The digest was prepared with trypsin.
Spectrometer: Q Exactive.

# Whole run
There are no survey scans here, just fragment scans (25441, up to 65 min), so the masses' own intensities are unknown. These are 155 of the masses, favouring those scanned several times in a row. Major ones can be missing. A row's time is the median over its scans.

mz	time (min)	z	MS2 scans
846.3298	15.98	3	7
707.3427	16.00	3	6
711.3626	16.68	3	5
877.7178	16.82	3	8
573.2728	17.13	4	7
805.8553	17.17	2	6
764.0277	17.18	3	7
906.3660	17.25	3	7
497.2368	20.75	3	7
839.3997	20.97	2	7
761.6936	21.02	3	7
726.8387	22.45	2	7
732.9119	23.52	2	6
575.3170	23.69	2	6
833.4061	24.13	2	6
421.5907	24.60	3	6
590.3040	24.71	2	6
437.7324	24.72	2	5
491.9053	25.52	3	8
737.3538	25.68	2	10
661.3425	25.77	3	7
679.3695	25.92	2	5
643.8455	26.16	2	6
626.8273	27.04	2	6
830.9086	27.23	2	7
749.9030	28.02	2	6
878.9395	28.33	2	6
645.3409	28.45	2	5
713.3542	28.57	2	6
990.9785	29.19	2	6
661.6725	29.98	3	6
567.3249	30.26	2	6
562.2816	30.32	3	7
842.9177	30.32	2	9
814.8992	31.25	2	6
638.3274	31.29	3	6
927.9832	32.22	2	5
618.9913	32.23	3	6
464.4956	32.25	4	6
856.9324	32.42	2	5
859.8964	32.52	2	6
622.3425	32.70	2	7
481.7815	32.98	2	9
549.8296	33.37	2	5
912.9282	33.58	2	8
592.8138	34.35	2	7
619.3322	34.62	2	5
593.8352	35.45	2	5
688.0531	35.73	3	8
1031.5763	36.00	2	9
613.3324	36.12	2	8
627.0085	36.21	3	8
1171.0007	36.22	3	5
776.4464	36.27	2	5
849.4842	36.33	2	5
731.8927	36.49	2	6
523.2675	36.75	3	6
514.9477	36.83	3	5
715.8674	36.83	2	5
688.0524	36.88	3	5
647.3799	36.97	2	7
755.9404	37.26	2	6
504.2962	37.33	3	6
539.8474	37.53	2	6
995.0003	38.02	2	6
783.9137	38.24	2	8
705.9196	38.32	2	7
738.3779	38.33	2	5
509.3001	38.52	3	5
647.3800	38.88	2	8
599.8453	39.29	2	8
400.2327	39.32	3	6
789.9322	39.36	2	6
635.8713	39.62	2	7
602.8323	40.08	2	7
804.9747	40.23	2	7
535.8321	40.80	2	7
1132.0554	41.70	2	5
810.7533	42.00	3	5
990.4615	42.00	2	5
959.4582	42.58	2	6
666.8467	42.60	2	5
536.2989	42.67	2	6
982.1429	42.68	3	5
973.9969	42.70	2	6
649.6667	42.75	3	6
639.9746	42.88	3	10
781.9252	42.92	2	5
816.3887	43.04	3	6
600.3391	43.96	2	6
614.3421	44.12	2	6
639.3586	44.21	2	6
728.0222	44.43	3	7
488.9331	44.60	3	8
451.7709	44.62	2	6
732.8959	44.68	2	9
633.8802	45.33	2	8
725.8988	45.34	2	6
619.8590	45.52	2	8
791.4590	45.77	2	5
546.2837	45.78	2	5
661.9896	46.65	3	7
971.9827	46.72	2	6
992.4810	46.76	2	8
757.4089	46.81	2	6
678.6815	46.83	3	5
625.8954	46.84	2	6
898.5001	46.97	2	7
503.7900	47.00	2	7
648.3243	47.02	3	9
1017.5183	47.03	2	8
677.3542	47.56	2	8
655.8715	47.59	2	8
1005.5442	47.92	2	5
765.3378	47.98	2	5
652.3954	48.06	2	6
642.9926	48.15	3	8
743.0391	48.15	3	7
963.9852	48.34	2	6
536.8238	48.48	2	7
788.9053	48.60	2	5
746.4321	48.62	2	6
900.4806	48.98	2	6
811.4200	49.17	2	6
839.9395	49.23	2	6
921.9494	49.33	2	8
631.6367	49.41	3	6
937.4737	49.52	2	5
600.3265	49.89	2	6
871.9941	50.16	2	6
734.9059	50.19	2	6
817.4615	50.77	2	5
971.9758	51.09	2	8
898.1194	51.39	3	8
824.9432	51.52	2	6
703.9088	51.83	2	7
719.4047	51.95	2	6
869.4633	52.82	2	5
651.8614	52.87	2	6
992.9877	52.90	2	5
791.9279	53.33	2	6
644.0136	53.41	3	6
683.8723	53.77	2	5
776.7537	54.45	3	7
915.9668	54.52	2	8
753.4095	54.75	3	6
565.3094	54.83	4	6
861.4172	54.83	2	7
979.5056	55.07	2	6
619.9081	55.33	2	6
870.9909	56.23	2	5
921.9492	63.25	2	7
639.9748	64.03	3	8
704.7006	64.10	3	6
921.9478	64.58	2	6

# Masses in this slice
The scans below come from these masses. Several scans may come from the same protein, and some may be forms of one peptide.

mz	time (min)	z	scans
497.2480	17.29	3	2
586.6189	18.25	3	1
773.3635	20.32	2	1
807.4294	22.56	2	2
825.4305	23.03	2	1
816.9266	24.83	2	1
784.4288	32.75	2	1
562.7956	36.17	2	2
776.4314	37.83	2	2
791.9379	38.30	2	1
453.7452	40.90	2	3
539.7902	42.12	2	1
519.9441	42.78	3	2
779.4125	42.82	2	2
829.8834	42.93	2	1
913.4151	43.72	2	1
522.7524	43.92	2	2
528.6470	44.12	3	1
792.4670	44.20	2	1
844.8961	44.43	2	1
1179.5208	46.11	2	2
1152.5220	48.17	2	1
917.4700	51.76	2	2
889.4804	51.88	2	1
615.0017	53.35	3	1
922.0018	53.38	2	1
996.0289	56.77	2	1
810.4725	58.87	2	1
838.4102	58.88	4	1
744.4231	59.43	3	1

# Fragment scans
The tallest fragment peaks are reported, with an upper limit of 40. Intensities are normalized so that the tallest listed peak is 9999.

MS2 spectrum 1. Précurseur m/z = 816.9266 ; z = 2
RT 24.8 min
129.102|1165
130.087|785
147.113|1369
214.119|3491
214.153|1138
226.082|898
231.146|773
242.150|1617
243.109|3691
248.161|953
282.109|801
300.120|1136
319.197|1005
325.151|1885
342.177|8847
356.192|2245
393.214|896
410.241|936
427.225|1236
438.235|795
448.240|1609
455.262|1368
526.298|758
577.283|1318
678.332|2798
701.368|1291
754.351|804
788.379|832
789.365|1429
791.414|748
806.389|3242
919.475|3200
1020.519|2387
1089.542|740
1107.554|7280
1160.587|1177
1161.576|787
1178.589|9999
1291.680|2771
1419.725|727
ID: VNQLASTIQTEEATK
How sure: firm
Labelled peaks:
- y1-H2O, 129.102
- y1-NH3, 130.087
- y1, 147.113
- b2, 214.119
- internal-QL-CO, 214.153
- internal-QL, 242.150
- internal-NQ, 243.109
- y2, 248.161
- y3, 319.197
- b3-NH3, 325.151
- b3, 342.177
- internal-NQL, 356.192
- b4-NH3, 438.235
- y4, 448.240
- b4, 455.262
- b5, 526.298
- y5, 577.283
- y6, 678.332
- y13-H2O++, 701.368
- y7-H2O, 788.379
- y7-NH3, 789.365
- y7, 806.389
- y8, 919.475
- y9, 1020.519
- y10-H2O, 1089.542
- y10, 1107.554
- y11-H2O, 1160.587
- y11, 1178.589
- y12, 1291.680
- y13, 1419.725

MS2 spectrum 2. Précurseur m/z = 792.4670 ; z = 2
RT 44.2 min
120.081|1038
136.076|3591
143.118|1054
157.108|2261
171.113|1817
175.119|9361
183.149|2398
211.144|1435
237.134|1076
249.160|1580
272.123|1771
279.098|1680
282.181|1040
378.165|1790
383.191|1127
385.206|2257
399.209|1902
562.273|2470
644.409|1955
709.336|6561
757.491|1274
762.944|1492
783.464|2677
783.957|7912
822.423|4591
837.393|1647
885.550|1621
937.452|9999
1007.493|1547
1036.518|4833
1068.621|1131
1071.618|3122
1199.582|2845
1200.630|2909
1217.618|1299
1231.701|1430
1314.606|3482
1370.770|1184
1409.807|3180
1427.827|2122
ID: RPVPLLTQYLLDR
How sure: fair
Labelled peaks:
- immonium Y, 136.076
- y1-H2O, 157.108
- y1, 175.119
- b2-NH3, 237.134
- precursor-H2O++, 783.464
- precursor-NH3++, 783.957
- b9, 1068.621
- y10, 1231.701
- b12, 1409.807
- y12, 1427.827

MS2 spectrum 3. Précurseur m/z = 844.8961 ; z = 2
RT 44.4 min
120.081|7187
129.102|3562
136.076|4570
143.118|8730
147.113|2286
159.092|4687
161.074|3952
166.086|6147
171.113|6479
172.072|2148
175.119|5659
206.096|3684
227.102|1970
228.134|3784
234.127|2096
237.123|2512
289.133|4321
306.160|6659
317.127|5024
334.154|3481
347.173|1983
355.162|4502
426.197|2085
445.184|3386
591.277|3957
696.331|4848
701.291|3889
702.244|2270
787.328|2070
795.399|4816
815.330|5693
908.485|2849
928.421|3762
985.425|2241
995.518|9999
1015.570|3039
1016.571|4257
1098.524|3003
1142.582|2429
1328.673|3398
ID: GILNGDYDHLPEQAF
How sure: good
Labelled peaks:
- immonium F, 120.081
- immonium Y, 136.076
- a2, 143.118
- y1, 166.086
- b2, 171.113
- y2, 237.123
- y3-H2O, 347.173
- internal-PEQ, 355.162
- internal-PEQA, 426.197
- y5, 591.277
- b10, 1098.524

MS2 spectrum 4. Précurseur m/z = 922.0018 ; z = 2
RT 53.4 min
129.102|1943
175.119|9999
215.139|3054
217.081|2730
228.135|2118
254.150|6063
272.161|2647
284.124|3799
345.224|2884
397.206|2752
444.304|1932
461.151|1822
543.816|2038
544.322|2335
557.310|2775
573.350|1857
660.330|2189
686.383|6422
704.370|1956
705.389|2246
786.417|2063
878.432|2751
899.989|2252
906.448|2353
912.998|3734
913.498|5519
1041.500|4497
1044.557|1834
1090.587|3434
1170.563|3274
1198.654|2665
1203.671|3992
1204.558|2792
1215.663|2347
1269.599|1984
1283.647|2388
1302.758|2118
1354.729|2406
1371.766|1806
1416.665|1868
ID: GTLAEGVEATLVEELRR
How sure: good
Labelled peaks:
- y1, 175.119
- internal-TL, 215.139
- b3-H2O, 254.150
- b3, 272.161
- y3, 444.304
- y9++, 543.816
- y9++ isotope, 544.322
- y4, 573.350
- y12++, 686.383
- y14++, 786.417
- precursor-H2O++, 912.998
- precursor-H2O++ isotope, 913.498
- y10-NH3, 1198.654
- y10, 1215.663
- y12-NH3, 1354.729
- y12, 1371.766
Probable co-eluting peptide: SEEDVLTYAMFPDIGR [z=2] - b2 217.081, y3 345.224, b4 461.151, y6 704.370, y8 906.448, y10 1170.563, y11 1283.647

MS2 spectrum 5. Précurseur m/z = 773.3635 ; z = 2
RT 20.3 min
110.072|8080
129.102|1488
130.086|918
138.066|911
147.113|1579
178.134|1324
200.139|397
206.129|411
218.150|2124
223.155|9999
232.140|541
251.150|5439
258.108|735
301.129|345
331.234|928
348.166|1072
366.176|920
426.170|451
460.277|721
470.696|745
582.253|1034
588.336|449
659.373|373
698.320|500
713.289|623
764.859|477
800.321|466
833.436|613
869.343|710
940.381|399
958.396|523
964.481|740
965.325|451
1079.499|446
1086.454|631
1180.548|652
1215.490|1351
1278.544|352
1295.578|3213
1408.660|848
ID: HIDTDMSSAQEIAK
How sure: firm
Labelled peaks:
- immonium H, 110.072
- y1-H2O, 129.102
- y1-NH3, 130.086
- y1, 147.113
- y2-H2O, 200.139
- y2, 218.150
- a2, 223.155
- b2, 251.150
- internal-QE, 258.108
- y3, 331.234
- b3-H2O, 348.166
- b3, 366.176
- y4, 460.277
- b9-H2O++, 470.696
- b5, 582.253
- y5, 588.336
- y6, 659.373
- b6, 713.289
- precursor-NH3++, 764.859
- b7, 800.321
- y8, 833.436
- b8-H2O, 869.343
- b9-H2O, 940.381
- b9, 958.396
- y9, 964.481
- y10, 1079.499
- b10, 1086.454
- y11, 1180.548
- b11, 1215.490
- y12-NH3, 1278.544
- y12, 1295.578
- y13, 1408.660

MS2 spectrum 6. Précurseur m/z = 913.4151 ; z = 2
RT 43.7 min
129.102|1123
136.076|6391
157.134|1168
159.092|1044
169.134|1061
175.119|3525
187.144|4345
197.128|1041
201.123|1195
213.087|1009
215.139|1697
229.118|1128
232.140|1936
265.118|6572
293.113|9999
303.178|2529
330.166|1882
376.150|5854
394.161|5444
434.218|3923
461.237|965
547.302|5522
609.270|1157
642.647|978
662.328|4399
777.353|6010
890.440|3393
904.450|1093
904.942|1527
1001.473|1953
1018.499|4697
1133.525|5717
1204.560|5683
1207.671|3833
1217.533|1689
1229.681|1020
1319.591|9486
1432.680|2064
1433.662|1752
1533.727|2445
ID: YETIDADQIDDIMAGR
How sure: firm
Labelled peaks:
- immonium Y, 136.076
- y1, 175.119
- internal-TI-CO, 187.144
- internal-TI-H2O, 197.128
- internal-ID-CO, 201.123
- internal-TI, 215.139
- internal-ID, 229.118
- y2, 232.140
- a2, 265.118
- b2, 293.113
- y3, 303.178
- internal-TID, 330.166
- b3-H2O, 376.150
- b3, 394.161
- y4, 434.218
- y5, 547.302
- y6, 662.328
- y7, 777.353
- y8, 890.440
- y9-NH3, 1001.473
- y9, 1018.499
- y10, 1133.525
- y11, 1204.560
- y12, 1319.591
- y13, 1432.680
- y14, 1533.727

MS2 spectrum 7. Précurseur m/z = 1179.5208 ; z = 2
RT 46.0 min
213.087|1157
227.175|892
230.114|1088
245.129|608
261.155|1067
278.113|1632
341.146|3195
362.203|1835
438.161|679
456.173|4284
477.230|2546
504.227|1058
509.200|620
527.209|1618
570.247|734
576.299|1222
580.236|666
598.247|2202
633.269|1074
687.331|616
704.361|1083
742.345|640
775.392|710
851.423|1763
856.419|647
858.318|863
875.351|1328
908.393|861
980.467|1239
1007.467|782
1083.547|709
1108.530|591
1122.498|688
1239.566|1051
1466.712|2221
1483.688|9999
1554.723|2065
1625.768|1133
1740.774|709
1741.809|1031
ID: YNPDQDAAPFMQEFQVDTGGK
How sure: firm
Labelled peaks:
- internal-PD, 213.087
- internal-PF, 245.129
- y3, 261.155
- b2, 278.113
- internal-PDQ, 341.146
- y4, 362.203
- internal-PDQD, 456.173
- y5, 477.230
- internal-PFMQ, 504.227
- internal-PDQDA, 527.209
- y6, 576.299
- internal-PDQDAA, 598.247
- internal-PFMQE, 633.269
- y7-NH3, 687.331
- y7, 704.361
- y13++, 742.345
- y8, 851.423
- b8-NH3, 858.318
- b8, 875.351
- y9, 980.467
- y10, 1108.530
- y11, 1239.566
- y13, 1483.688
- y14, 1554.723
- y15, 1625.768
- y16, 1740.774

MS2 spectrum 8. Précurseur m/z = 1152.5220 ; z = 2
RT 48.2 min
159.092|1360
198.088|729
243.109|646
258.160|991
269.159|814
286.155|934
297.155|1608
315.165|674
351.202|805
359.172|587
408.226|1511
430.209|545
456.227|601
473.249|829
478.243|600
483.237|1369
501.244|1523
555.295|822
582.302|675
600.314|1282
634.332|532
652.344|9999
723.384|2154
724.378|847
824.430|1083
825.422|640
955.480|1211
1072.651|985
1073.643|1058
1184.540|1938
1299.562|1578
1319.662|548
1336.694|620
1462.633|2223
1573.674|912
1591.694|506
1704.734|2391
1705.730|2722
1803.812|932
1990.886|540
ID: AGSVWVNQYDGGDMTAPFGGFK
How sure: firm
Labelled peaks:
- immonium W, 159.092
- b3-H2O, 198.088
- internal-NQ, 243.109
- internal-VW-CO, 258.160
- internal-VW, 286.155
- b4-H2O, 297.155
- b4, 315.165
- y3, 351.202
- internal-PFGG, 359.172
- y4, 408.226
- internal-GSVW, 430.209
- a5, 473.249
- b5-H2O, 483.237
- b5, 501.244
- y5, 555.295
- b6-H2O, 582.302
- b6, 600.314
- y6, 652.344
- y7, 723.384
- y8, 824.430
- y9, 955.480
- y12, 1184.540
- y13, 1299.562
- y14, 1462.633
- y15-NH3, 1573.674
- y16, 1704.734
- y16 isotope, 1705.730
- y17, 1803.812

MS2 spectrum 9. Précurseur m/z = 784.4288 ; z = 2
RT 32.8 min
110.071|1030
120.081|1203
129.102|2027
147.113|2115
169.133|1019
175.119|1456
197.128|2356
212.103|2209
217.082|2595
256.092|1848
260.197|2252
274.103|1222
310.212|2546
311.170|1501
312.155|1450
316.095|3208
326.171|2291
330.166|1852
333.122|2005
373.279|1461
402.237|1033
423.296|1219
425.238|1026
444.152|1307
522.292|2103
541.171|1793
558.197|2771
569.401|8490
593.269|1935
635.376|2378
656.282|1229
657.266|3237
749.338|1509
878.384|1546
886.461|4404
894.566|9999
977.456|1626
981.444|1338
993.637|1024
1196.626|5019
ID: QGM[+15.9949]QNVPIDPVLIK
How sure: firm
Labelled peaks:
- y1-H2O, 129.102
- y1, 147.113
- internal-VP-CO, 169.133
- internal-VP, 197.128
- y2, 260.197
- internal-VPI, 310.212
- internal-NVP, 311.170
- internal-DPV, 312.155
- b3-NH3, 316.095
- internal-PID, 326.171
- b3, 333.122
- y3, 373.279
- internal-PVLI, 423.296
- internal-VPID, 425.238
- b4-NH3, 444.152
- internal-PIDPV, 522.292
- b5-NH3, 558.197
- y5, 569.401
- internal-PIDPVL, 635.376
- b6-H2O, 656.282
- b6-NH3, 657.266
- y8, 894.566
- b9-H2O, 981.444
- y9, 993.637

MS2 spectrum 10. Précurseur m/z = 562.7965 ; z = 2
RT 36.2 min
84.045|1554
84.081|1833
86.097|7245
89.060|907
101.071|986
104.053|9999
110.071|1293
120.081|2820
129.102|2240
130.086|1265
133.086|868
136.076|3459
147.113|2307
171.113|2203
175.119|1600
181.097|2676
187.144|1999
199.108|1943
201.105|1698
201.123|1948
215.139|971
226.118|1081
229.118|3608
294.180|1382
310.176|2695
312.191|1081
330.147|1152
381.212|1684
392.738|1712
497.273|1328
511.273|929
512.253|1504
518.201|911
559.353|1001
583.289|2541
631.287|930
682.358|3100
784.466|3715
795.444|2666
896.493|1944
ID: MPTLVAMAYK
How sure: firm
Labelled peaks:
- immonium K-NH3, 84.081
- immonium L/I, 86.097
- immonium M, 104.053
- y1-H2O, 129.102
- y1-NH3, 130.086
- immonium Y, 136.076
- y1, 147.113
- internal-VA, 171.113
- internal-PT-H2O, 181.097
- internal-TL-CO, 187.144
- internal-PT, 199.108
- a2, 201.105
- internal-TL, 215.139
- internal-PTL-H2O, 294.180
- y2, 310.176
- internal-PTL, 312.191
- b3, 330.147
- y3, 381.212
- y9++, 497.273
- y4, 512.253
- y5, 583.289
- y6, 682.358
- y7, 795.444
- y8, 896.493

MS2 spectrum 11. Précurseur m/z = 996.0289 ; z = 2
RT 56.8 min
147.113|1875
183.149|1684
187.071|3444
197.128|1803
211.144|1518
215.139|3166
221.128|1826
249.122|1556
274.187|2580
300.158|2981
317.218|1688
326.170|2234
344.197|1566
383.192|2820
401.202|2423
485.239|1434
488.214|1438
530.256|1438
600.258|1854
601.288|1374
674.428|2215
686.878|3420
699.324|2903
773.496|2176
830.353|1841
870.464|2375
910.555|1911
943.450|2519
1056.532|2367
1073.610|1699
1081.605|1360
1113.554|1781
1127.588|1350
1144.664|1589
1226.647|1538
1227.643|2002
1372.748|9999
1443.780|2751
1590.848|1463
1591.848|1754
ID: unidentified

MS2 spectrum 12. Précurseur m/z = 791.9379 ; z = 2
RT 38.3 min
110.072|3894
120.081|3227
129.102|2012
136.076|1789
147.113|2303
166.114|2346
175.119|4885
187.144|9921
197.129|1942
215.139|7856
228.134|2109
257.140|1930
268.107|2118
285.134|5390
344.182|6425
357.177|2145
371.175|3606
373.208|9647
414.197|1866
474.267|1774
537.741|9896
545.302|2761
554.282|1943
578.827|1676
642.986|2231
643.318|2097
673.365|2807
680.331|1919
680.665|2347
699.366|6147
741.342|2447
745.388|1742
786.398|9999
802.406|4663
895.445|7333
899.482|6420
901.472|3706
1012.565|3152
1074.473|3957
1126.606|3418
ID: TLELNLISPTQPEK
How sure: firm
Labelled peaks:
- y1-H2O, 129.102
- y1, 147.113
- a2, 187.144
- b2-H2O, 197.129
- b2, 215.139
- internal-LN, 228.134
- b3, 344.182
- internal-ELN, 357.177
- y3, 373.208
- internal-SPTQ, 414.197
- b5-NH3, 554.282
- y6, 699.366
- y7, 786.398
- y8, 899.482
- y9, 1012.565
- y10, 1126.606

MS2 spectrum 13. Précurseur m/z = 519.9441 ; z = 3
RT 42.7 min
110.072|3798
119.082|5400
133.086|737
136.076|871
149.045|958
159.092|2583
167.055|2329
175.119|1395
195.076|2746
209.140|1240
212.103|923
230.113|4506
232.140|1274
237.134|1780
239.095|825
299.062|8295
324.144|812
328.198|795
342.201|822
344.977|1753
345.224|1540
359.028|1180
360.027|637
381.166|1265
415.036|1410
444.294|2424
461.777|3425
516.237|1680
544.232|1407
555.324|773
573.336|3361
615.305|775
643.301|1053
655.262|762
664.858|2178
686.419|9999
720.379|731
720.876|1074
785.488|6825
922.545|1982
ID: TQYGWHVLEVLGR
How sure: firm
Labelled peaks:
- immonium H, 110.072
- immonium Y, 136.076
- immonium W, 159.092
- y1, 175.119
- internal-HV-CO, 209.140
- b2-H2O, 212.103
- b2, 230.113
- y2, 232.140
- internal-HV, 237.134
- internal-WH, 324.144
- y3-NH3, 328.198
- internal-VLE, 342.201
- y3, 345.224
- internal-GWH, 381.166
- y4, 444.294
- y8++, 461.777
- internal-YGWH, 544.232
- y5-H2O, 555.324
- y5, 573.336
- y11++, 664.858
- y6, 686.419
- y12-NH3++, 720.379
- y12-NH3++ isotope, 720.876
- y7, 785.488
- y8, 922.545

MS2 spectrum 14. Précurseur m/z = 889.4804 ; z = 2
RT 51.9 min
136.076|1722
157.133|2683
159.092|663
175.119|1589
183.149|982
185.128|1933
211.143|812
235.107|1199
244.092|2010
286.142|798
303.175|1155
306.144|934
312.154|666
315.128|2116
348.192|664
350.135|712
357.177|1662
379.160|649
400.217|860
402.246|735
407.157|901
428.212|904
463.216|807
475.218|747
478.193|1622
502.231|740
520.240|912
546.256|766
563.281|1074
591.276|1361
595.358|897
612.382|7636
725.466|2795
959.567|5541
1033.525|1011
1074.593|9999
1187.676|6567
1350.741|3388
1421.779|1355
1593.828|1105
ID: AIGDAYIDAYLPIVQR
How sure: firm
Labelled peaks:
- immonium Y, 136.076
- a2, 157.133
- y1, 175.119
- internal-LP-CO, 183.149
- b2, 185.128
- internal-LP, 211.143
- internal-AY, 235.107
- internal-GDA, 244.092
- internal-IGD, 286.142
- y2, 303.175
- internal-AYI, 348.192
- internal-DAY, 350.135
- b4, 357.177
- a5, 400.217
- y3, 402.246
- internal-GDAY, 407.157
- b5, 428.212
- internal-DAYI, 463.216
- a6, 563.281
- b6, 591.276
- y5-NH3, 595.358
- y5, 612.382
- y6, 725.466
- y8, 959.567
- y9, 1074.593
- y10, 1187.676
- y11, 1350.741
- y12, 1421.779
- y14, 1593.828

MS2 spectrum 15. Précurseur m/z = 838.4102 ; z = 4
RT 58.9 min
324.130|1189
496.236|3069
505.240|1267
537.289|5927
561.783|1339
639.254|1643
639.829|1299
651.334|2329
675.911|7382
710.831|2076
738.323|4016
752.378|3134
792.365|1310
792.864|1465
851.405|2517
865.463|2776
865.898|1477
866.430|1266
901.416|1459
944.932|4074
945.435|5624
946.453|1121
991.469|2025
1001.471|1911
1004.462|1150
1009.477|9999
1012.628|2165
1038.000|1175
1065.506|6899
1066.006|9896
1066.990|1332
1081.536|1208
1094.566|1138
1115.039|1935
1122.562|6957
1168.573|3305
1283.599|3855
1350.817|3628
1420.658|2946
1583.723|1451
ID: unassigned

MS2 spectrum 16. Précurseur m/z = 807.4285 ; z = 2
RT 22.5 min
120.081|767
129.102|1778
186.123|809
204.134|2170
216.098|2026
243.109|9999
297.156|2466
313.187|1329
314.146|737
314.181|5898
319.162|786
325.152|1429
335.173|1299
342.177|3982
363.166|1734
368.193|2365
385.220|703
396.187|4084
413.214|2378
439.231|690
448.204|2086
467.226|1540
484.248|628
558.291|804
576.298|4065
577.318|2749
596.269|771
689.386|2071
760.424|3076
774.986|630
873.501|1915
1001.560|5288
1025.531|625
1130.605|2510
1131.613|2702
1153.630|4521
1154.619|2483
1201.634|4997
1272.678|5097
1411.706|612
ID: AGNVAAEGAIALKEDGK
How sure: firm
Labelled peaks:
- y1-H2O, 129.102
- y2-H2O, 186.123
- y2, 204.134
- b3, 243.109
- internal-GAIA, 313.187
- a4, 314.181
- y3, 319.162
- b4-NH3, 325.152
- b4, 342.177
- a5, 385.220
- b5-NH3, 396.187
- b5, 413.214
- y4, 448.204
- b6-NH3, 467.226
- b6, 484.248
- y5-H2O, 558.291
- y5, 576.298
- b7-NH3, 596.269
- y6, 689.386
- y7, 760.424
- y8, 873.501
- y10, 1001.560
- y11, 1130.605
- y11 isotope, 1131.613
- y12, 1201.634
- y13, 1272.678

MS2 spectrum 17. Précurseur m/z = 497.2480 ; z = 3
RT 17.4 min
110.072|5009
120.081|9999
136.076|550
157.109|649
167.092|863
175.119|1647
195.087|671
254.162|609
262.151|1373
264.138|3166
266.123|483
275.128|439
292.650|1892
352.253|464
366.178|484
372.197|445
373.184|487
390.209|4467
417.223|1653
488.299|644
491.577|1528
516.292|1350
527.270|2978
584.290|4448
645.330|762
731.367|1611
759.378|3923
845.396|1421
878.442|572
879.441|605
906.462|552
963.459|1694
ID: RPYVEGGFGHQSR
How sure: firm
Labelled peaks:
- immonium H, 110.072
- immonium F, 120.081
- immonium Y, 136.076
- y1-H2O, 157.109
- internal-GH-CO, 167.092
- y1, 175.119
- internal-GH, 195.087
- b2, 254.162
- y2, 262.151
- y4++, 264.138
- internal-HQ, 266.123
- y5++, 292.650
- y6++, 366.178
- y3-H2O, 372.197
- y3-NH3, 373.184
- y3, 390.209
- b3, 417.223
- a4, 488.299
- precursor-NH3+++, 491.577
- b4, 516.292
- y4, 527.270
- y5, 584.290
- b5, 645.330
- y6, 731.367
- b7, 759.378
- y8, 845.396
- b9, 963.459

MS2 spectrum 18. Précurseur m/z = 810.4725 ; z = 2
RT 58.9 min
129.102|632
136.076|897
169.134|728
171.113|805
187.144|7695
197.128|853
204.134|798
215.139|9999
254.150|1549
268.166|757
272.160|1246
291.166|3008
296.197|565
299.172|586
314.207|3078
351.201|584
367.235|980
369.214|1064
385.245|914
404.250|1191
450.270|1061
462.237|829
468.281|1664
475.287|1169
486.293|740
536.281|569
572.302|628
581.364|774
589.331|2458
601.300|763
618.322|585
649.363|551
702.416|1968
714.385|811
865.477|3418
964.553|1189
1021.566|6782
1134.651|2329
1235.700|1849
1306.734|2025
ID: TLVATLGVYLNALSGK
How sure: firm
Labelled peaks:
- y1-H2O, 129.102
- immonium Y, 136.076
- internal-VA, 171.113
- a2, 187.144
- b2-H2O, 197.128
- y2, 204.134
- b2, 215.139
- internal-VAT-H2O, 254.150
- internal-VAT, 272.160
- y3, 291.166
- b3-H2O, 296.197
- internal-LNA, 299.172
- b3, 314.207
- b4-H2O, 367.235
- b4, 385.245
- y4, 404.250
- internal-YLNA, 462.237
- b5-H2O, 468.281
- y5, 475.287
- b5, 486.293
- y6-NH3, 572.302
- b6-H2O, 581.364
- y6, 589.331
- y7, 702.416
- y8, 865.477
- y9, 964.553
- y10, 1021.566
- y11, 1134.651
- y12, 1235.700
- y13, 1306.734

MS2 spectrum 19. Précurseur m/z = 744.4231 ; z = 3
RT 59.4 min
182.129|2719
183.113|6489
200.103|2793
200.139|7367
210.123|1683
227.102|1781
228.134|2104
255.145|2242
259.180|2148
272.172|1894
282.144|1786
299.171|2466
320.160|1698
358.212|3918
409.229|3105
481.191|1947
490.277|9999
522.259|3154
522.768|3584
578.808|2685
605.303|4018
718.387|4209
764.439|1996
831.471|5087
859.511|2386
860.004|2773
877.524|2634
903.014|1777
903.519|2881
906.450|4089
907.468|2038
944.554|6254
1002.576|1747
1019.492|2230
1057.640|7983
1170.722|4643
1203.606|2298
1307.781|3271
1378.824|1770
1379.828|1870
ID: QVAQSPELAHLLLILDAFPR
How sure: firm
Labelled peaks:
- internal-AQ, 200.103
- a2, 200.139
- y3++, 210.123
- internal-PE, 227.102
- b2, 228.134
- y2-NH3, 255.145
- y2, 272.172
- b3-NH3, 282.144
- b3, 299.171
- y4, 490.277
- b11-H2O++, 578.808
- y5, 605.303
- y6, 718.387
- y7, 831.471
- y15++, 859.511
- y16++, 903.014
- y16++ isotope, 903.519
- y8, 944.554
- y9, 1057.640
- y10, 1170.722
- y11, 1307.781
- y12, 1378.824
- y12 isotope, 1379.828

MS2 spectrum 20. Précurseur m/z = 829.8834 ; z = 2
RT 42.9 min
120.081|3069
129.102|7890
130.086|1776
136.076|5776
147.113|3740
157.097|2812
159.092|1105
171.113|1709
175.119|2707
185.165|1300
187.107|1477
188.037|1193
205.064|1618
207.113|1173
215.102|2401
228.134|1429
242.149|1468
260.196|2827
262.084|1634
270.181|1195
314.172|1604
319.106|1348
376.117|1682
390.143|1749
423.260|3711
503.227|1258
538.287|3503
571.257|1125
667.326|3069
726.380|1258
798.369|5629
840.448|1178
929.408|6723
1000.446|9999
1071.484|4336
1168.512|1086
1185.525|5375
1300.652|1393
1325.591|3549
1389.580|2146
ID: GVLGM[+15.9949]NAAMMEDYLK
How sure: firm
Labelled peaks:
- a2, 129.102
- y1-NH3, 130.086
- immonium Y, 136.076
- y1, 147.113
- b2, 157.097
- internal-LG, 171.113
- internal-GM[+15.9949], 205.064
- y2, 260.196
- internal-M[+15.9949]N, 262.084
- b3, 270.181
- internal-GM[+15.9949]N, 319.106
- internal-MED, 376.117
- internal-GM[+15.9949]NA, 390.143
- y3, 423.260
- y4, 538.287
- b6-NH3, 571.257
- y5, 667.326
- y6, 798.369
- y7, 929.408
- y8, 1000.446
- y9, 1071.484
- y10, 1185.525
- y12-CH4SO, 1325.591
- y12, 1389.580

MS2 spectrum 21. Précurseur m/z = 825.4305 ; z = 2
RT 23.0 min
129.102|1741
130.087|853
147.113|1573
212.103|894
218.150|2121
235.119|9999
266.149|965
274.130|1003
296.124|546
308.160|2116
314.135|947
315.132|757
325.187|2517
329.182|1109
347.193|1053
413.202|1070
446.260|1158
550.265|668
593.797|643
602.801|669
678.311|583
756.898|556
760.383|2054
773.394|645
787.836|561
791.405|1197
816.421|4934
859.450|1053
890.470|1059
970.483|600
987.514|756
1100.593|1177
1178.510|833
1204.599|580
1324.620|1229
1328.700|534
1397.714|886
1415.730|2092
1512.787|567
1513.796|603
ID: HPSEVLQVGQEVEAK
How sure: firm
Labelled peaks:
- y1-H2O, 129.102
- y1-NH3, 130.087
- y1, 147.113
- y2, 218.150
- b2, 235.119
- internal-PSE-H2O, 296.124
- internal-PSE, 314.135
- internal-GQE, 315.132
- y3-H2O, 329.182
- y3, 347.193
- internal-PSEV, 413.202
- y4, 446.260
- b5, 550.265
- b11-H2O++, 593.797
- b11++, 602.801
- y14++, 756.898
- y7, 760.383
- b7-H2O, 773.394
- b7, 791.405
- precursor-H2O++, 816.421
- y8, 859.450
- b8, 890.470
- y9-NH3, 970.483
- y9, 987.514
- y10, 1100.593
- b11, 1204.599
- y12, 1328.700
- y13-H2O, 1397.714
- y13, 1415.730
- y14, 1512.787
- y14 isotope, 1513.796

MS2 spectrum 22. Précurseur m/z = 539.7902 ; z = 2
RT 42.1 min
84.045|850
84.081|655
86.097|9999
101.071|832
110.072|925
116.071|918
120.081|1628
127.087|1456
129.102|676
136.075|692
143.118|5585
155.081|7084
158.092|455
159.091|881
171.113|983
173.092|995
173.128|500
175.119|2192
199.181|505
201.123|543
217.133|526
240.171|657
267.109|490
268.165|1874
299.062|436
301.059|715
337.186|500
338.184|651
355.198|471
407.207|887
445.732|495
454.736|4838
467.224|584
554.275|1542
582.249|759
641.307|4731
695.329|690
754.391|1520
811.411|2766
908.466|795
ID: GIPGLSFMTR
How sure: firm
Labelled peaks:
- immonium L/I, 86.097
- immonium F, 120.081
- internal-PG-CO, 127.087
- a2, 143.118
- internal-PG, 155.081
- y1-NH3, 158.092
- b2, 171.113
- internal-LS-CO, 173.128
- y1, 175.119
- internal-LS, 201.123
- a3, 240.171
- b3, 268.165
- internal-PGLS, 355.198
- y3, 407.207
- y8-H2O++, 445.732
- y8++, 454.736
- y4, 554.275
- y5, 641.307
- y6, 754.391
- y7, 811.411
- y8, 908.466

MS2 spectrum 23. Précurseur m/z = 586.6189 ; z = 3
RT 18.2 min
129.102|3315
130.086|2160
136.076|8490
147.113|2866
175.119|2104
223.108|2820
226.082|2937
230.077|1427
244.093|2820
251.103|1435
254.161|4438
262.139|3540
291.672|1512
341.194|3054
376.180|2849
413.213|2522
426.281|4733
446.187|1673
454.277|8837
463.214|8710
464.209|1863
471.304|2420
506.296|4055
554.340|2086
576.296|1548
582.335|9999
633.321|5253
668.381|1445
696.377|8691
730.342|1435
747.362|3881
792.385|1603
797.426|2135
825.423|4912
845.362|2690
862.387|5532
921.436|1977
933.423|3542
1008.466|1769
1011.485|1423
ID: RPSIQNEADNGLSNDK
How sure: firm
Labelled peaks:
- y1-H2O, 129.102
- y1-NH3, 130.086
- y1, 147.113
- y4-H2O++, 223.108
- internal-NE-H2O, 226.082
- internal-DN, 230.077
- internal-NE, 244.093
- b2, 254.161
- y2, 262.139
- b5++, 291.672
- b3, 341.194
- y3, 376.180
- b7++, 413.213
- a4, 426.281
- y4-NH3, 446.187
- b4, 454.277
- y4, 463.214
- a5, 554.340
- y5, 576.296
- b5, 582.335
- y6, 633.321
- a6, 668.381
- b6, 696.377
- y7-NH3, 730.342
- y7, 747.362
- a7, 797.426
- b7, 825.423
- y8-NH3, 845.362
- y8, 862.387
- y9, 933.423
- b9, 1011.485

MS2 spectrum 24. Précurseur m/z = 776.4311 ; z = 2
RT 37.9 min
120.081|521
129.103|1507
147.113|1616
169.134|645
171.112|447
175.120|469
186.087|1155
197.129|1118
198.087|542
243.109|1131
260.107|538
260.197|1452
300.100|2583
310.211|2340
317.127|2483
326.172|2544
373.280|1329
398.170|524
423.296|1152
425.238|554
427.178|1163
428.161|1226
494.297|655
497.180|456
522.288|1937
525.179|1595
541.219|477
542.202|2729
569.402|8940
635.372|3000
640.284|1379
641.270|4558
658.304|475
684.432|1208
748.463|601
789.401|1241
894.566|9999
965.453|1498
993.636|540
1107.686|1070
Compared with scan 9, the neutral mass is about 16.00 Da lighter. Shared peaks include scan 9's y1, y2, y3, y5, y8 and y9. Moved by the same mass: that scan's b3 to 317.127.
ID: QGMQNVPIDPVLIK
How sure: firm
Labelled peaks:
- y1-H2O, 129.103
- y1, 147.113
- internal-VP-CO, 169.134
- b2, 186.087
- internal-VP, 197.129
- internal-QN, 243.109
- internal-MQ, 260.107
- y2, 260.197
- b3-NH3, 300.100
- internal-VPI, 310.211
- b3, 317.127
- internal-PID, 326.172
- y3, 373.280
- internal-PVLI, 423.296
- internal-VPID, 425.238
- b4-H2O, 427.178
- b4-NH3, 428.161
- internal-PIDPV, 522.288
- b5-H2O, 541.219
- b5-NH3, 542.202
- y5, 569.402
- internal-PIDPVL, 635.372
- b6-H2O, 640.284
- b6-NH3, 641.270
- b6, 658.304
- y6, 684.432
- y8, 894.566
- b9-H2O, 965.453
- y9, 993.636
- y10, 1107.686

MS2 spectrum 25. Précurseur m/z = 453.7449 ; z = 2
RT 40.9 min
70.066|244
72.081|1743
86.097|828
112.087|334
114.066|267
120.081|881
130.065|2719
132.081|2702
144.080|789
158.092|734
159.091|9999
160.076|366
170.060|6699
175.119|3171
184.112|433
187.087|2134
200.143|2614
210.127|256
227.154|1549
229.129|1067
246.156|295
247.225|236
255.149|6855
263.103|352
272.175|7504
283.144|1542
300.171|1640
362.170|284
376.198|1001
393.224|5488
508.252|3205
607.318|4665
ID: WLVDFAR
How sure: firm
Labelled peaks:
- immonium V, 72.081
- immonium L/I, 86.097
- immonium R-NH3, 112.087
- immonium F, 120.081
- y1-NH3, 158.092
- immonium W, 159.091
- y1, 175.119
- y2-NH3, 229.129
- y2, 246.156
- internal-DF, 263.103
- a2, 272.175
- b2, 300.171
- internal-VDF, 362.170
- y3-NH3, 376.198
- y3, 393.224
- y4, 508.252
- y5, 607.318

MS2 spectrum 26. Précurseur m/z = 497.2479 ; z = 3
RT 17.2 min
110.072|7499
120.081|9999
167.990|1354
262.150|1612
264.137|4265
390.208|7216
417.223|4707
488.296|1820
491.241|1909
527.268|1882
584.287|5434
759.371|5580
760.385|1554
Same precursor as scan 17 and at about the same time. Recurring here: that scan's b3, b7, y2, y3, y4, y4++ and y5.
ID: RPYVEGGFGHQSR
How sure: firm
Labelled peaks:
- immonium H, 110.072
- immonium F, 120.081
- y2, 262.150
- y4++, 264.137
- y3, 390.208
- b3, 417.223
- precursor-H2O+++, 491.241
- y4, 527.268
- y5, 584.287
- b7, 759.371

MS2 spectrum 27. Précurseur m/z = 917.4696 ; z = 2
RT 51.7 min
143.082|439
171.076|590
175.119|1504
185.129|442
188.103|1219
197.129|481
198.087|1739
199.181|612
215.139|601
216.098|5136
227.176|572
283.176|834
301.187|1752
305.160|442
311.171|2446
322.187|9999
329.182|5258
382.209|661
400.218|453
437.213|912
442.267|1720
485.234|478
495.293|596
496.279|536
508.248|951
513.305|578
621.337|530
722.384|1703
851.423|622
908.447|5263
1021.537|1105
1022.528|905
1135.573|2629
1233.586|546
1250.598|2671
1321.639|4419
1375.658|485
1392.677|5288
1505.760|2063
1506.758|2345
ID: NTLLAADNIGETIADFR
How sure: firm
Labelled peaks:
- internal-AA, 143.082
- y1, 175.119
- internal-LA, 185.129
- a2, 188.103
- internal-TL-H2O, 197.129
- b2-H2O, 198.087
- internal-LL-CO, 199.181
- internal-TL, 215.139
- b2, 216.098
- internal-LL, 227.176
- a3, 301.187
- y2-NH3, 305.160
- b3-H2O, 311.171
- y2, 322.187
- b3, 329.182
- y3, 437.213
- b4, 442.267
- b5-H2O, 495.293
- b5-NH3, 496.279
- y4, 508.248
- b5, 513.305
- y5, 621.337
- y6, 722.384
- y7, 851.423
- y8, 908.447
- y9, 1021.537
- y10, 1135.573
- y11-NH3, 1233.586
- y11, 1250.598
- y12, 1321.639
- y13-NH3, 1375.658
- y13, 1392.677
- y14, 1505.760
- y14 isotope, 1506.758

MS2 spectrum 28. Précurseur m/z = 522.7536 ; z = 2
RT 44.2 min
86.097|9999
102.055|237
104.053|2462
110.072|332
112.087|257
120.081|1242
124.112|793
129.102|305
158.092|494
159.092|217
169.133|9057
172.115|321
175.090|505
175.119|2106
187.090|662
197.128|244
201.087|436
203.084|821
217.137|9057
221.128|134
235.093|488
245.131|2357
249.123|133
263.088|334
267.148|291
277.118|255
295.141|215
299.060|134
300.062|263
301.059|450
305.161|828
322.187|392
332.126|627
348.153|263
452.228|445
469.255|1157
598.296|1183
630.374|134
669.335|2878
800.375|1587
ID: IMMAEFFR
How sure: firm
Labelled peaks:
- immonium L/I, 86.097
- immonium E, 102.055
- immonium M, 104.053
- immonium R-NH3, 112.087
- immonium F, 120.081
- y1-NH3, 158.092
- internal-MA-CO, 175.090
- y1, 175.119
- internal-AE, 201.087
- internal-MA, 203.084
- a2, 217.137
- internal-MM-CO, 235.093
- b2, 245.131
- internal-EF-CO, 249.123
- internal-MM, 263.088
- internal-FF-CO, 267.148
- internal-EF, 277.118
- internal-FF, 295.141
- y2-NH3, 305.161
- y2, 322.187
- internal-MAE, 332.126
- internal-AEF, 348.153
- y3-NH3, 452.228
- y3, 469.255
- y4, 598.296
- y5, 669.335
- y6, 800.375

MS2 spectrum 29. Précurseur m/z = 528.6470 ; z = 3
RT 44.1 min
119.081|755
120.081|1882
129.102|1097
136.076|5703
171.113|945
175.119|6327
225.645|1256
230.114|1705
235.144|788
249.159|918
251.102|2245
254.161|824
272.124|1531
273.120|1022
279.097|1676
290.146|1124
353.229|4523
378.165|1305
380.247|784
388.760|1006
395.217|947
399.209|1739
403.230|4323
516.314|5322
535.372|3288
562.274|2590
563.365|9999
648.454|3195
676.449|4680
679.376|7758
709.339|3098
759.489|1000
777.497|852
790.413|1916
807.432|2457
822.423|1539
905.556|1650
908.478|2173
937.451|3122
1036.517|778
ID: RPVPLLTQYLLDR
How sure: firm
Labelled peaks:
- immonium Y, 136.076
- y1, 175.119
- b4++, 225.645
- internal-TQ, 230.114
- b2, 254.161
- y2-NH3, 273.120
- y2, 290.146
- b3, 353.229
- b7-H2O++, 380.247
- y6-H2O++, 395.217
- y3, 403.230
- y4, 516.314
- a5, 535.372
- b5, 563.365
- a6, 648.454
- b6, 676.449
- y5, 679.376
- b7-H2O, 759.489
- b7, 777.497
- y6-NH3, 790.413
- y6, 807.432
- b8, 905.556
- y7, 908.478

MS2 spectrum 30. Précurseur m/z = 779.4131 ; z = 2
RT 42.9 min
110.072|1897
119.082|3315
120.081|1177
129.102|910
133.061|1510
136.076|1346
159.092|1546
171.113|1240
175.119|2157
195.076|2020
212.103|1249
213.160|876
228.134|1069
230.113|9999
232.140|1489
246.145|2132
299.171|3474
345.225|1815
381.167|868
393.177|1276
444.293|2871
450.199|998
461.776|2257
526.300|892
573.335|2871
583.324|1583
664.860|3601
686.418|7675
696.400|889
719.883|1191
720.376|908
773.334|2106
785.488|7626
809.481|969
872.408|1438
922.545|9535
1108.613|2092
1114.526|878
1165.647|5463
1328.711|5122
Same neutral mass as scan 13, in a different charge state and at about the same time. The peaks in common include scan 13's y3, y4, y5, y6, y7, y8, y8++ and y11++.
ID: TQYGWHVLEVLGR
How sure: firm
Labelled peaks:
- immonium H, 110.072
- immonium Y, 136.076
- immonium W, 159.092
- internal-LG, 171.113
- y1, 175.119
- b2-H2O, 212.103
- internal-VL, 213.160
- b2, 230.113
- y2, 232.140
- y3, 345.225
- internal-GWH, 381.167
- b3, 393.177
- y4, 444.293
- b4, 450.199
- y8++, 461.776
- y5, 573.335
- y10++, 583.324
- y11++, 664.860
- y6, 686.418
- y12-H2O++, 719.883
- y12-NH3++, 720.376
- b6, 773.334
- y7, 785.488
- b7, 872.408
- y8, 922.545
- b9, 1114.526
- y10, 1165.647
- y11, 1328.711

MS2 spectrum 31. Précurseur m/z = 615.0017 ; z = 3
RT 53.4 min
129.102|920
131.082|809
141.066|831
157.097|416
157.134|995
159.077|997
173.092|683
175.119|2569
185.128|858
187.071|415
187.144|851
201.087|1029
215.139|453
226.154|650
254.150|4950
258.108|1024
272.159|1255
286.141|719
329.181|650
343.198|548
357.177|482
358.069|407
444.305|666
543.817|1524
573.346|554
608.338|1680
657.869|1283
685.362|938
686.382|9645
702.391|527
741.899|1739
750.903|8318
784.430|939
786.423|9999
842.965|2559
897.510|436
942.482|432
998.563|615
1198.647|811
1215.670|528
The same neutral mass as scan 4, at another charge and at about the same time. Recurring here: scan 4's b3, y1, y3, y4, y9++, y10, y12++ and y14++.
ID: GTLAEGVEATLVEELRR
How sure: firm
Labelled peaks:
- internal-GV-CO, 129.102
- a2, 131.082
- b2-H2O, 141.066
- internal-GV, 157.097
- internal-LA-CO, 157.134
- b2, 159.077
- internal-AT, 173.092
- y1, 175.119
- internal-LA, 185.128
- internal-EG, 187.071
- internal-TL-CO, 187.144
- internal-AE, 201.087
- internal-TL, 215.139
- b3-H2O, 254.150
- internal-AEG, 258.108
- b3, 272.159
- internal-EGV, 286.141
- b4, 343.198
- internal-AEGV, 357.177
- y3, 444.305
- y9++, 543.817
- y4, 573.346
- y10++, 608.338
- y11++, 657.869
- y5-NH3, 685.362
- y12++, 686.382
- y5, 702.391
- y13-H2O++, 741.899
- y13++, 750.903
- y6-NH3, 784.430
- y14++, 786.423
- y15++, 842.965
- y7-NH3, 897.510
- y8-NH3, 998.563
- y10-NH3, 1198.647
- y10, 1215.670

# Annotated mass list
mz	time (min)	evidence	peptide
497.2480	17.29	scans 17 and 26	RPYVEGGFGHQSR
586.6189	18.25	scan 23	RPSIQNEADNGLSNDK
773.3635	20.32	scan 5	HIDTDMSSAQEIAK
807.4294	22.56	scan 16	AGNVAAEGAIALKEDGK
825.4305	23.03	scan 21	HPSEVLQVGQEVEAK
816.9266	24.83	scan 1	VNQLASTIQTEEATK
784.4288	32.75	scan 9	QGM[+15.9949]QNVPIDPVLIK
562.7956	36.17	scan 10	MPTLVAMAYK
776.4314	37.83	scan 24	QGMQNVPIDPVLIK
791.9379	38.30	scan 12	TLELNLISPTQPEK
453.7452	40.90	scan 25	WLVDFAR
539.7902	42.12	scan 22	GIPGLSFMTR
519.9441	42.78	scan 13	TQYGWHVLEVLGR
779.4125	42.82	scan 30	TQYGWHVLEVLGR
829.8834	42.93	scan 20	GVLGM[+15.9949]NAAMMEDYLK
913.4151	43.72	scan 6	YETIDADQIDDIMAGR
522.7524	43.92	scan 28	IMMAEFFR
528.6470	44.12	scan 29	RPVPLLTQYLLDR
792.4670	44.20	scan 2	RPVPLLTQYLLDR (uncertain)
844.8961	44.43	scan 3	GILNGDYDHLPEQAF
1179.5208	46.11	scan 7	YNPDQDAAPFMQEFQVDTGGK
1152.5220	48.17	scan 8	AGSVWVNQYDGGDMTAPFGGFK
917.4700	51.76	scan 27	NTLLAADNIGETIADFR
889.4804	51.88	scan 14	AIGDAYIDAYLPIVQR
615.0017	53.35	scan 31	GTLAEGVEATLVEELRR
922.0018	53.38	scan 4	GTLAEGVEATLVEELRR
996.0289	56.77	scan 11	no label
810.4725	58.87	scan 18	TLVATLGVYLNALSGK
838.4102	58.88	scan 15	no label
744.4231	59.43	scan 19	QVAQSPELAHLLLILDAFPR